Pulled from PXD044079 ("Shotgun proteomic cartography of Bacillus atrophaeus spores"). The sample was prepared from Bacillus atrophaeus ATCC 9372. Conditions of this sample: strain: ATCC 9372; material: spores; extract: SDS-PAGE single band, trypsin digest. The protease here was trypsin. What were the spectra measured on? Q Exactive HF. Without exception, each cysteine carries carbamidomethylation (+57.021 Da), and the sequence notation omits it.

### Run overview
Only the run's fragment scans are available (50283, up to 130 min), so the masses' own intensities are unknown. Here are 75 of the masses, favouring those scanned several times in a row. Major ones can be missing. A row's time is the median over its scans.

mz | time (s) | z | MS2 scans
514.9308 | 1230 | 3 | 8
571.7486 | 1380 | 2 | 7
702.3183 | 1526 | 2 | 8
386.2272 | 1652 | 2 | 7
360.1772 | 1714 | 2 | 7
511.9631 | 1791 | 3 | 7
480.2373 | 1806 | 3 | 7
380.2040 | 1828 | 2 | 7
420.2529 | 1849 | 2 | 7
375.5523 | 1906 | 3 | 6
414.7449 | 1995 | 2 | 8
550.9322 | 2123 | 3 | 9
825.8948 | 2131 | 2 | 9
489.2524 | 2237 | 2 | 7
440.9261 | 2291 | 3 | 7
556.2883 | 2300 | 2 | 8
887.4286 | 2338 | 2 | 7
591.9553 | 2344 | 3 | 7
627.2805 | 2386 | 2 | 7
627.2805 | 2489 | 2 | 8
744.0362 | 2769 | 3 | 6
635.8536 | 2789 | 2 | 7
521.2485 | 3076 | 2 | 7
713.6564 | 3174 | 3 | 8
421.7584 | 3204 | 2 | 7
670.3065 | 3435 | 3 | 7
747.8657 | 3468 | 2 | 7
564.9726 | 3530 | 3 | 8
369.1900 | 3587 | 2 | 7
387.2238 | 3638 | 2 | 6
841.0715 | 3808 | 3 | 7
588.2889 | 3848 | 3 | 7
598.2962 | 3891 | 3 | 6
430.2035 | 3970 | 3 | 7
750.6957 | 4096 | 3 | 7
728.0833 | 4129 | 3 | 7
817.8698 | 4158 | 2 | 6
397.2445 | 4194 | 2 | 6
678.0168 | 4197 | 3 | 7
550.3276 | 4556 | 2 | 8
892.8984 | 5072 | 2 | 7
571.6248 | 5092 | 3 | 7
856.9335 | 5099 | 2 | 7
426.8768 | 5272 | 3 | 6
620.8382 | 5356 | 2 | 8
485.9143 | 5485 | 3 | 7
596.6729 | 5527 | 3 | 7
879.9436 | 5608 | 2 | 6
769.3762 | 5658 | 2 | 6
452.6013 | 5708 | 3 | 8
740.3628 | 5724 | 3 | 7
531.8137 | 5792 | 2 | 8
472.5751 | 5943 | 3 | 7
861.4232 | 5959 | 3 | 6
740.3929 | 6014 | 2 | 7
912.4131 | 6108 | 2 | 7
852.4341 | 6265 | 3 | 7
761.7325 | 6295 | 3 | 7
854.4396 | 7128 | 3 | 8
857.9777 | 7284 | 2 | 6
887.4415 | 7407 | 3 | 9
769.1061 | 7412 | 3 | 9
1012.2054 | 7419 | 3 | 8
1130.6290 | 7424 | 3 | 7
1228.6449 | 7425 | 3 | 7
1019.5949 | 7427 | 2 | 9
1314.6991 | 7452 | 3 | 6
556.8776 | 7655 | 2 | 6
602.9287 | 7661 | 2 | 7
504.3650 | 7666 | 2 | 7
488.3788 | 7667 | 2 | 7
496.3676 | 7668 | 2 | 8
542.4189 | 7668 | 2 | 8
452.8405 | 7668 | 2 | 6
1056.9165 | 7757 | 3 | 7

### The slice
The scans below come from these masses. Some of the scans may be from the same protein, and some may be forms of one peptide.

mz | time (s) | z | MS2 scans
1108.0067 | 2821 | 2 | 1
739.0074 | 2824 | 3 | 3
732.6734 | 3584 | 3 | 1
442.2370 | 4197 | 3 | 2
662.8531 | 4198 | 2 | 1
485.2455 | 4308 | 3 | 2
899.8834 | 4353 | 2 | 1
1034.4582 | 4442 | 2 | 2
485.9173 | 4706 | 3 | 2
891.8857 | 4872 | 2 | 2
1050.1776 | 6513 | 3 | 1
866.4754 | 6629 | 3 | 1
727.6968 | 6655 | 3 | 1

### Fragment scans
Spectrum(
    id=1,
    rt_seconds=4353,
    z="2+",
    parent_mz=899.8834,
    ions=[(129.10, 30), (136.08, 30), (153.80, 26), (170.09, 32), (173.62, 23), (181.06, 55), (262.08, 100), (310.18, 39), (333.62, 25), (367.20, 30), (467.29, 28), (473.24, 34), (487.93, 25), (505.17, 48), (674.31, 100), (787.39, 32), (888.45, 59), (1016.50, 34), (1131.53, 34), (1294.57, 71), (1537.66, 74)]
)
Proposed peptides:
1. NM[Oxidation]NEYDQTISNYYK (very strong, 99%)
Peak labels: y2 310.18, y3 473.24, y5 674.31, y6 787.39, y7 888.45, y8 1016.50, y9 1131.53, y10 1294.57, y12 1537.66, b2 262.08, b4 505.17, y1-H2O 129.10, imm Y 136.08

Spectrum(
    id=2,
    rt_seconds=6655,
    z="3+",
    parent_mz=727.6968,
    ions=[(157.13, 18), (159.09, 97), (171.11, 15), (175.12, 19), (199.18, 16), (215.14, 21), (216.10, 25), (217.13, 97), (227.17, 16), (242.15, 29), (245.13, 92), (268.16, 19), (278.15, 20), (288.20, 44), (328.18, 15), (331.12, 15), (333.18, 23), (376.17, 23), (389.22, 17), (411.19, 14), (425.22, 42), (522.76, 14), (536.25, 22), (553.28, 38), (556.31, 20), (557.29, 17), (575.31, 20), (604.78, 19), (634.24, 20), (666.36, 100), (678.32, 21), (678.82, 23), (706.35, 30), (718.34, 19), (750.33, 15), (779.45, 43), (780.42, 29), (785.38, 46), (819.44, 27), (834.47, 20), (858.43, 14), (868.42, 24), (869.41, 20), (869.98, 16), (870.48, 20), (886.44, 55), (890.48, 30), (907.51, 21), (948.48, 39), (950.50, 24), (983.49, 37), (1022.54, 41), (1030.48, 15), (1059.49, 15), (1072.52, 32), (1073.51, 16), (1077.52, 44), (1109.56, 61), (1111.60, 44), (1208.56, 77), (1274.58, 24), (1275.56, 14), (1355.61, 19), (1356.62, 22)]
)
Proposed peptides:
1. TNGQRVETWSDQILQFMK (very strong, 99%)
Peak labels: y2 278.15, y3 425.22, y4 553.28, y5 666.36, y6 779.45, y7 907.51, y8 1022.54, y9 1109.56, y16^2 983.49, b2 216.10, b7 785.38, b8 886.44, b9 1072.52, b11 1274.58, y4-NH3 536.25, y7-NH3 890.48, b8-H2O 868.42, b8-NH3 869.41, internal-IL-CO 199.18, internal-IL 227.17, internal-QI 242.15, internal-SDQ 331.12, internal-LQF 389.22, imm W 159.09

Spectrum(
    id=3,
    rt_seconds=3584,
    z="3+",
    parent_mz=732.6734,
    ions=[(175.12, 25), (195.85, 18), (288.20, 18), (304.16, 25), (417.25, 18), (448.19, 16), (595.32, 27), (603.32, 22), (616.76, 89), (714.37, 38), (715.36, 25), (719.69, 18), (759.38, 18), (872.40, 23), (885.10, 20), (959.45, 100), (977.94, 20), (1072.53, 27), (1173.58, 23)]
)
Proposed peptides:
1. KNMNEYDQTISNYYKER (strong, 90%)
Peak labels: y1 175.12, y2 304.16, y4 595.32, y6 872.40, y7 959.45, y8 1072.53, y9 1173.58, b7^2 448.19

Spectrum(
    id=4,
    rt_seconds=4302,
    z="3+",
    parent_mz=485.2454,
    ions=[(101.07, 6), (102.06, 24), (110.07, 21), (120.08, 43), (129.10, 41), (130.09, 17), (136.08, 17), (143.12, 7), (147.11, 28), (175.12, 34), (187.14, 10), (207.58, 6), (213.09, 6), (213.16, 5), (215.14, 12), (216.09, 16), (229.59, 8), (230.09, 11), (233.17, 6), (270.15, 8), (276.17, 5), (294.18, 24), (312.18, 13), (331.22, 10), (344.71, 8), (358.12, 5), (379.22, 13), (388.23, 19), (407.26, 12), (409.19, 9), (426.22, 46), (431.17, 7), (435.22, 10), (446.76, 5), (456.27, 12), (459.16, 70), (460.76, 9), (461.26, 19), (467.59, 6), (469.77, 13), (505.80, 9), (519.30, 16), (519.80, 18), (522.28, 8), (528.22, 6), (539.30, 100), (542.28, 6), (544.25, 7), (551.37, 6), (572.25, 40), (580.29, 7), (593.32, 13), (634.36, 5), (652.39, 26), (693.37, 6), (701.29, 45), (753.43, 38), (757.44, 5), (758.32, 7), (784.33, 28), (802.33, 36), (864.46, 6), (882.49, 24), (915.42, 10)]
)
Proposed peptides:
1. M[Oxidation]NNT[Dehydrated]IETILNHR (moderate, 70%)
2. M[Oxidation]NNTIE[Dehydrated]TILNHR (very weak, 10%)
3. anything else (very weak, 20%)
Same sequence; the site is what is uncertain.
Peak labels (first sequence): y1 175.12, y2 312.18, y3 426.22, y4 539.30, y4^2 270.15, y5 652.39, y6 753.43, y7 882.49, b4 459.16, b5 572.25, b6 701.29, b7 802.33, b8 915.42, y3-NH3 409.19, y4-NH3 522.28, y7-H2O 864.46, b3-H2O 358.12, b7-H2O 784.33, a4 431.17, a5 544.25, internal-TI-CO 187.14, internal-TI 215.14, imm E 102.06, imm H 110.07

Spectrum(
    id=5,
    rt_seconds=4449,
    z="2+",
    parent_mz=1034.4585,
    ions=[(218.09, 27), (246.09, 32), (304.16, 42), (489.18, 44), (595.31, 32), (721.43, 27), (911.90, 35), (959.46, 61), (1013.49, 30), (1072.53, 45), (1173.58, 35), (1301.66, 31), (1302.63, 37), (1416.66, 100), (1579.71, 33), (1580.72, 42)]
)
Compared with scan 3, the neutral mass is about 128.10 Da lighter. Recurring here: that scan's y2, y4, y7, y8 and y9.
Proposed peptides:
1. NMNEYDQTISNYYKER (very strong, 99%)
Peak labels: y2 304.16, y4 595.31, y7 959.46, y8 1072.53, y9 1173.58, y10 1301.66, y11 1416.66, y12 1579.71, y14^2 911.90, b2 246.09, b4 489.18, a2 218.09, y12+i 1580.72

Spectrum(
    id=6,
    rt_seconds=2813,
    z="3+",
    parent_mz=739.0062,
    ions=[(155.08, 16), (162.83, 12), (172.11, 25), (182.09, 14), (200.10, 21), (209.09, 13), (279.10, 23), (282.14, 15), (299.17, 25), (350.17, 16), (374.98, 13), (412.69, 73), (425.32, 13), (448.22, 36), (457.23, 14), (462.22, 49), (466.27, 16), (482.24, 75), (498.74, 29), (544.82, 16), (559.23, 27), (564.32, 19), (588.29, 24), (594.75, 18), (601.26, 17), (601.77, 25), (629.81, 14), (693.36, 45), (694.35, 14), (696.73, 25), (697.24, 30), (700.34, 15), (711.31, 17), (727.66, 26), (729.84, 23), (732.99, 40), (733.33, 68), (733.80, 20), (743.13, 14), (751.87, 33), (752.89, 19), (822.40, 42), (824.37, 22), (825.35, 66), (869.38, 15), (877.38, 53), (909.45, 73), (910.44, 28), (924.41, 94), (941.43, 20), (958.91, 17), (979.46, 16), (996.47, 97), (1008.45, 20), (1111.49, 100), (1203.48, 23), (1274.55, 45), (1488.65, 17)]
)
Proposed peptides:
1. QAVYHENVYDSSEENFRK (very strong, 99%)
Peak labels: y4 564.32, y5 693.36, y6 822.40, y7 909.45, y8 996.47, y8^2 498.74, y9 1111.49, y10 1274.55, y14^2 877.38, y15^2 958.91, y16^2 1008.45, b2 200.10, b3 299.17, b8 941.43, y8-NH3 979.46, b2-H2O 182.09, b3-NH3 282.14, b6-NH3 711.31, b7-H2O 824.37, b7-NH3 825.35, b7-H2O^2 412.69, b8-NH3 924.41, b8-H2O^2 462.22, b10-H2O^2 601.26, b10-NH3^2 601.77, a2 172.11, precursor-H2O^3 732.99, precursor-NH3^3 733.33, internal-YD 279.10

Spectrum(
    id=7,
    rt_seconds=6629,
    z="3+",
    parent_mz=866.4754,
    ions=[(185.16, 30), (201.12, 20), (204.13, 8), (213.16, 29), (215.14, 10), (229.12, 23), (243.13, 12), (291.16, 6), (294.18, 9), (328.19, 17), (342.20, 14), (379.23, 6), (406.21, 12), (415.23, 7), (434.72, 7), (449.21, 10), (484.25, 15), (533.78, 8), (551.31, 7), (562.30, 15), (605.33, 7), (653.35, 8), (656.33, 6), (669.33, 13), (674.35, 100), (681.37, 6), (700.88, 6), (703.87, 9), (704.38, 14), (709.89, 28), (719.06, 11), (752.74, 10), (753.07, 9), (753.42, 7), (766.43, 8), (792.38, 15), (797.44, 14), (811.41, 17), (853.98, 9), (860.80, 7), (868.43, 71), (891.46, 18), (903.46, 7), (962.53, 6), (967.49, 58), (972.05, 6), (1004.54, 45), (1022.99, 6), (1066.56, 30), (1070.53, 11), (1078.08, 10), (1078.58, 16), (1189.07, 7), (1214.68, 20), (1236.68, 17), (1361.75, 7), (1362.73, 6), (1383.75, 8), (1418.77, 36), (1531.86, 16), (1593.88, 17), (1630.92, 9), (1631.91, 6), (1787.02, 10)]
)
Proposed peptides:
1. VLETPDHVLPLFGLVVGHPANTSGK (very strong, 99%)
Peak labels: y2 204.13, y3 291.16, y7 674.35, y8 811.41, y8^2 406.21, y9 868.43, y9^2 434.72, y10 967.49, y10^2 484.25, y11 1066.56, y11^2 533.78, y13 1236.68, y14 1383.75, y16 1593.88, y16^2 797.44, y17^2 853.98, y19^2 972.05, y21^2 1078.08, y22^3 752.74, b2 213.16, b3 342.20, b7 792.38, b8 891.46, b9 1004.54, b10^2 551.31, b11 1214.68, b12 1361.75, b12^2 681.37, b13 1418.77, b13^2 709.89, b14 1531.86, b14^2 766.43, b15 1630.92, b17 1787.02, b18^2 962.53, y7-H2O 656.33, b13-H2O^2 700.88, a2 185.16, precursor-NH3^3 860.80, internal-LE-CO 215.14, internal-LE 243.13, internal-PLFG 415.23, internal-PDHV 449.21, internal-PDHVL 562.30, y21^2+i 1078.58

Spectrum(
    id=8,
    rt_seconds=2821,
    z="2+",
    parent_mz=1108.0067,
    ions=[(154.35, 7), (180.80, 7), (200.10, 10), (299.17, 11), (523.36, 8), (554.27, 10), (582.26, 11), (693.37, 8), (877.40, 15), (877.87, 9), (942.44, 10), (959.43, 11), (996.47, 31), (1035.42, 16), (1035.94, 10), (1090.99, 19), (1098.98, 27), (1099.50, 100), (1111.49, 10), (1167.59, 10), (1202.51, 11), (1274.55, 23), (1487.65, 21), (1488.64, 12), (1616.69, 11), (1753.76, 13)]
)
Same neutral mass as scan 6, in a different charge state and at about the same time. The peaks in common include that scan's b2, b3, y5, y8, y9, y10 and y14^2.
Proposed peptides:
1. QAVYHENVYDSSEENFRK (very strong, 99%)
Peak labels: y5 693.37, y8 996.47, y9 1111.49, y10 1274.55, y12 1487.65, y13 1616.69, y14 1753.76, y14^2 877.40, b2 200.10, b3 299.17, b5-NH3 582.26, b10-NH3 1202.51, precursor-H2O^2 1098.98, precursor-NH3^2 1099.50

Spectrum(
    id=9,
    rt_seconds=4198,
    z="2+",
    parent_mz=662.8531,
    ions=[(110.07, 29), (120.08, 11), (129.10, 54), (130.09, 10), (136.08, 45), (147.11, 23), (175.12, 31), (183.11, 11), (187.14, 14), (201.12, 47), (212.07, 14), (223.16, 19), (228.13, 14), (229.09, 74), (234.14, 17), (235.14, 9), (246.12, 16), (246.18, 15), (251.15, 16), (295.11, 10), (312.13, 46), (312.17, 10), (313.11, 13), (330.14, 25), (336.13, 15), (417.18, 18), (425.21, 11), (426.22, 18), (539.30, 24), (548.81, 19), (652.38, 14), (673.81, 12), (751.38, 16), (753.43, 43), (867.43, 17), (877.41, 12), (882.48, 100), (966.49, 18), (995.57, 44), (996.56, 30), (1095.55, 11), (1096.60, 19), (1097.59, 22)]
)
Proposed peptides:
1. NNTIETILNHR (very strong, 99%)
Peak labels: y1 175.12, y3 426.22, y4 539.30, y5 652.38, y6 753.43, y7 882.48, y8 995.57, y9 1096.60, y9^2 548.81, b2 229.09, b3 330.14, b2-NH3 212.07, b3-H2O 312.13, b3-NH3 313.11, b4-H2O 425.21, internal-LN 228.13, imm H 110.07

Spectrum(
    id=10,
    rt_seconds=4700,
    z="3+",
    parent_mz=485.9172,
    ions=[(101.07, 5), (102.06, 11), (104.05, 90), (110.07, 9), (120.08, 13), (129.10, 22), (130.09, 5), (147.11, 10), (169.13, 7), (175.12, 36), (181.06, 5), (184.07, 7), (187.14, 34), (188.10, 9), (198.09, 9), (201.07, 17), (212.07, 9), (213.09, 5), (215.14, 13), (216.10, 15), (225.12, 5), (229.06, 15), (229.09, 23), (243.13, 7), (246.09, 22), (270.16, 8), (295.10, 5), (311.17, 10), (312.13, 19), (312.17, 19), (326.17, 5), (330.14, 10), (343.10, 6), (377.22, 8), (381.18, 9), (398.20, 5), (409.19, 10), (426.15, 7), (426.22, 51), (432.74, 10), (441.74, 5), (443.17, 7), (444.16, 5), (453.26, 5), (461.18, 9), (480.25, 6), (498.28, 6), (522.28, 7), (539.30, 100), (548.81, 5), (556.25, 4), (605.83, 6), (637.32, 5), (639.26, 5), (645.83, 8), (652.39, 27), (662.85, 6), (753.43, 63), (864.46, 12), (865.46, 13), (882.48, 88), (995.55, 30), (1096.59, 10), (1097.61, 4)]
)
Relative to scan 9, this peptide measures about 131.04 Da heavier. Recurring here: that scan's y1, y3, y4, y5, y6, y7, y8 and y9^2. Shifted by that mass: that scan's b3 to 461.18 (b4 here).
Proposed peptides:
1. MNNTIETILNHR (very strong, 99%)
Peak labels: y1 175.12, y2 312.17, y3 426.22, y4 539.30, y4^2 270.16, y5 652.39, y6 753.43, y6^2 377.22, y7 882.48, y7^2 441.74, y8 995.55, y8^2 498.28, y9^2 548.81, y10^2 605.83, y11^2 662.85, b2 246.09, b4 461.18, y3-NH3 409.19, y4-NH3 522.28, y7-H2O 864.46, y7-H2O^2 432.74, b2-NH3 229.06, b3-NH3 343.10, b4-H2O 443.17, b4-NH3 444.16, b5-H2O 556.25, internal-TI-CO 187.14, internal-NT-CO 188.10, internal-NT-H2O 198.09, internal-TI 215.14, internal-NT 216.10, internal-IE-H2O 225.12, internal-NN 229.09, internal-IE 243.13, internal-NNT 330.14, imm E 102.06, imm M 104.05, imm H 110.07, y7-H2O+i 865.46

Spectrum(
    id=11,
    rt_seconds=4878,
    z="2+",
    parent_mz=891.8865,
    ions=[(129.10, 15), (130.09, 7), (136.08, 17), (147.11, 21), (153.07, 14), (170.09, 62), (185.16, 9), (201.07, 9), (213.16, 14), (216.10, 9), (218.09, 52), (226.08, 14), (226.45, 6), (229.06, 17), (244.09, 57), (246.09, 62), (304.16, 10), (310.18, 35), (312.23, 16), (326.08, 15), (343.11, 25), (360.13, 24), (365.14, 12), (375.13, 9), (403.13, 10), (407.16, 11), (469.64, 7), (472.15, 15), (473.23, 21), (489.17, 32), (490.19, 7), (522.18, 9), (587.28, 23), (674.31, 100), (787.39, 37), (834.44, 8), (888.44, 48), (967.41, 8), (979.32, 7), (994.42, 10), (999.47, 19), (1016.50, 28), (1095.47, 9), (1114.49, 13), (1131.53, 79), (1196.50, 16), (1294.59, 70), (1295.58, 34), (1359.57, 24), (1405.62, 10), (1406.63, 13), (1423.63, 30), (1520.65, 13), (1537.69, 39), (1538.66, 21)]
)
Relative to scan 1, the neutral mass is about 15.99 Da lighter. Shared peaks include scan 1's y3, y5, y6, y7, y8, y9, y10 and y12. Moved by the same mass: that scan's b2 to 246.09, b4 to 489.17.
Proposed peptides:
1. NMNEYDQTISNYYK (very strong, 99%)
Peak labels: y1 147.11, y2 310.18, y3 473.23, y4 587.28, y5 674.31, y6 787.39, y7 888.44, y8 1016.50, y9 1131.53, y10 1294.59, y11 1423.63, y12 1537.69, b2 246.09, b3 360.13, b4 489.17, y1-H2O 129.10, y1-NH3 130.09, y8-NH3 999.47, y9-NH3 1114.49, y11-H2O 1405.62, y12-NH3 1520.65, b2-NH3 229.06, b3-NH3 343.11, b4-NH3 472.15, a2 218.09, internal-NE-CO 216.10, internal-NE-H2O 226.08, internal-NE 244.09, internal-SNY 365.14, internal-MNE 375.13, internal-NEY 407.16, imm Y 136.08, y11-H2O+i 1406.63

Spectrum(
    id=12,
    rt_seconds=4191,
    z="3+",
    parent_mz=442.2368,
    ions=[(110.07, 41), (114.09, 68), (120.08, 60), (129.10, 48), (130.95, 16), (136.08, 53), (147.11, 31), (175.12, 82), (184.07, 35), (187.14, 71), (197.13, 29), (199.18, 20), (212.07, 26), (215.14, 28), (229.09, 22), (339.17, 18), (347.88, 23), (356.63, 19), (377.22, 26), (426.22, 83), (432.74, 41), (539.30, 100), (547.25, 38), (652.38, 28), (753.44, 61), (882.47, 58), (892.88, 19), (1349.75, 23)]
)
Same neutral mass as scan 9, in a different charge state and at about the same time. Recurring here: that scan's b2, y1, y3, y4, y5, y6 and y7.
Proposed peptides:
1. NNTIETILNHR (very strong, 99%)
Peak labels: y1 175.12, y3 426.22, y4 539.30, y5 652.38, y6 753.44, y6^2 377.22, y7 882.47, b2 229.09, y7-H2O^2 432.74, b2-NH3 212.07, internal-TI-CO 187.14, internal-TI-H2O 197.13, internal-TI 215.14, imm H 110.07

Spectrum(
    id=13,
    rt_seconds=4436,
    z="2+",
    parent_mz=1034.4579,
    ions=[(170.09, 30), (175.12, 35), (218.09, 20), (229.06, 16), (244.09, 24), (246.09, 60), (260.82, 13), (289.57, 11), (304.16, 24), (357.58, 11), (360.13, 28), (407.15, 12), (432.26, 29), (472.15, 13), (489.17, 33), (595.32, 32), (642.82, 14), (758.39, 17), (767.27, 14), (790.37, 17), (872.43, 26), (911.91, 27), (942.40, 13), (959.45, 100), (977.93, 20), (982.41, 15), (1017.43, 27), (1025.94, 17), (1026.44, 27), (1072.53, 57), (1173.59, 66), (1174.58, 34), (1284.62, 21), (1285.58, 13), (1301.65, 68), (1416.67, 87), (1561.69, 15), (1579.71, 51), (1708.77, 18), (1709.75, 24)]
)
Same precursor as scan 5 and at about the same time. Shared peaks include that scan's y4, y7, y8, y9, y10, y11, y12 and y14^2.
Proposed peptides:
1. NMNEYDQTISNYYKER (very strong, 99%)
Peak labels: y1 175.12, y2 304.16, y3 432.26, y4 595.32, y5 758.39, y6 872.43, y7 959.45, y8 1072.53, y9 1173.59, y10 1301.65, y11 1416.67, y12 1579.71, y12^2 790.37, y13 1708.77, y14^2 911.91, b2 246.09, b3 360.13, b4 489.17, b6 767.27, y10-NH3 1284.62, y10-NH3^2 642.82, b2-NH3 229.06, b4-NH3 472.15, a2 218.09, precursor-NH3^2 1025.94, internal-NE 244.09, internal-NEY 407.15

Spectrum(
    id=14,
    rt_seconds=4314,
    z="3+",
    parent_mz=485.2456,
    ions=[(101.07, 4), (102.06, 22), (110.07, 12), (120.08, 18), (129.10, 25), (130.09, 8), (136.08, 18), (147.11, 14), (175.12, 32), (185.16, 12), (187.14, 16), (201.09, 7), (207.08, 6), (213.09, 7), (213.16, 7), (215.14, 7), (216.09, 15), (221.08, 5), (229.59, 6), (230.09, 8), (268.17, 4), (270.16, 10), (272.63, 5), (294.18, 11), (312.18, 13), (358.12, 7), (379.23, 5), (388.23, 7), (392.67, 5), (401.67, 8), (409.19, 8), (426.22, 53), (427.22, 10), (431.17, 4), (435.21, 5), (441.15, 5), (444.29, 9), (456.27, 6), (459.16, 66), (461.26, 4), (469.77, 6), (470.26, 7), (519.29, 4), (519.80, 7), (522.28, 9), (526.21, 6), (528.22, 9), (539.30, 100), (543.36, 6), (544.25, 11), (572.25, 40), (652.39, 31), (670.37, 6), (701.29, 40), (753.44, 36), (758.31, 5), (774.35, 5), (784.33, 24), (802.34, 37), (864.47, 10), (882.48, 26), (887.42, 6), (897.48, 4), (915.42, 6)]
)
Relative to scan 10, this peptide measures about 2.01 Da lighter. The peaks in common include that scan's y1, y2, y3, y4, y4^2, y5, y6 and y7. Shifted by that mass: scan 10's b4 to 459.16.
Proposed peptides:
1. M[Oxidation]NNT[Dehydrated]IETILNHR (moderate, 80%)
2. anything else (very weak, 20%)
Peak labels: y1 175.12, y2 312.18, y3 426.22, y4 539.30, y4^2 270.16, y5 652.39, y6 753.44, y7 882.48, b4 459.16, b5 572.25, b6 701.29, b7 802.34, b8 915.42, y3-NH3 409.19, y4-NH3 522.28, y7-H2O 864.47, b3-H2O 358.12, b4-H2O 441.15, b7-H2O 784.33, a5 544.25, a7 774.35, a8 887.42, internal-TI-CO 187.14, internal-TI 215.14, internal-T[Dehydrated]IET 427.22, imm E 102.06, imm H 110.07

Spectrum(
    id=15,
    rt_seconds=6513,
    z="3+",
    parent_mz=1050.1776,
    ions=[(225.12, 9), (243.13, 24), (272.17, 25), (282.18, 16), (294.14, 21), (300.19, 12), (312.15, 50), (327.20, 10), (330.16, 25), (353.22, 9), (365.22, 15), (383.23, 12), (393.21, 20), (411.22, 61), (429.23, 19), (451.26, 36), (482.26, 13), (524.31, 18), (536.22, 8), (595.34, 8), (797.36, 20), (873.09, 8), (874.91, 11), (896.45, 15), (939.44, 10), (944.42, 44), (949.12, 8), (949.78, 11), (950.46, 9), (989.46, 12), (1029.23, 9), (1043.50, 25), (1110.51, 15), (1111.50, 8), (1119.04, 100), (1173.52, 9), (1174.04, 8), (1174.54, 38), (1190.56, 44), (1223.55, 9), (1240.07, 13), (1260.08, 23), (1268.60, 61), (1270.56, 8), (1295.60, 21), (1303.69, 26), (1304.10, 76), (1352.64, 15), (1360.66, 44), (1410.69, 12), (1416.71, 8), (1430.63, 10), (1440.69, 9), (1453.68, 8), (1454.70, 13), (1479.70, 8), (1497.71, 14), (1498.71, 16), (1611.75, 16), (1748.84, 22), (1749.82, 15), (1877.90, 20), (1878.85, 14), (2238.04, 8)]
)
Proposed peptides:
1. ELSVLAGNQPYVEHNGHLFVFCADLYR (very strong, 99%)
Peak labels: y3 451.26, y6 797.36, y7 944.42, y8 1043.50, y9 1190.56, y11 1440.69, y12 1497.71, y13 1611.75, y14 1748.84, y14^2 874.91, y15 1877.90, y15^2 939.44, y18^2 1119.04, y20^2 1240.07, y21^2 1268.60, y22^2 1304.10, y23^2 1360.66, y25^2 1453.68, b2 243.13, b3 330.16, b4 429.23, y9-NH3 1173.52, y12-H2O 1479.70, y18-NH3^2 1110.51, y19-H2O^2 1174.04, y19-NH3^2 1174.54, y21-NH3^2 1260.08, y22-NH3^2 1295.60, b2-H2O 225.12, b3-H2O 312.15, b4-H2O 411.22, b5-H2O 524.31, b6-H2O 595.34, internal-LSV-H2O 282.18, internal-LSV 300.19, y12+i 1498.71

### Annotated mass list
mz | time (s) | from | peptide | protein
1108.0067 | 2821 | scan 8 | QAVYHENVYDSSEENFRK | NfrA (A0ABM5M2L0)
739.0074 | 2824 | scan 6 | QAVYHENVYDSSEENFRK | NfrA (A0ABM5M2L0)
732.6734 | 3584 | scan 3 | KNMNEYDQTISNYYKER | NfrA (A0ABM5M2L0)
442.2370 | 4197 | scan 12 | NNTIETILNHR | NfrA (A0ABM5M2L0)
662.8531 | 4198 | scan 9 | NNTIETILNHR | NfrA (A0ABM5M2L0)
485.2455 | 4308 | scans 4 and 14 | M[Oxidation]NNT[Dehydrated]IETILNHR (uncertain) | NfrA (A0ABM5M2L0), if the peptide is right
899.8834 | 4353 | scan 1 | NM[Oxidation]NEYDQTISNYYK | NfrA (A0ABM5M2L0)
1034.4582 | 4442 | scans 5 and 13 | NMNEYDQTISNYYKER | NfrA (A0ABM5M2L0)
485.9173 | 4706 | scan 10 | MNNTIETILNHR | NfrA (A0ABM5M2L0)
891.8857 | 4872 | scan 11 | NMNEYDQTISNYYK | NfrA (A0ABM5M2L0)
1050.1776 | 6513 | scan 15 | ELSVLAGNQPYVEHNGHLFVFCADLYR | NfrA (A0ABM5M2L0)
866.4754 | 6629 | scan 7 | VLETPDHVLPLFGLVVGHPANTSGK | NfrA (A0ABM5M2L0)
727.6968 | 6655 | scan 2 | TNGQRVETWSDQILQFMK | NfrA (A0ABM5M2L0)

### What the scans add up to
- Scans 1, 2, 3, 5, 6, 7, 8, 9, 10, 11, 12, 13 and 15: 9 peptides of NfrA (BATR1942_16965, A0ABM5M2L0). These scans cover residues 1-12, 59-85, 148-172 and 179-230 of its 249 residues. Scans 4 and 14 may belong here too.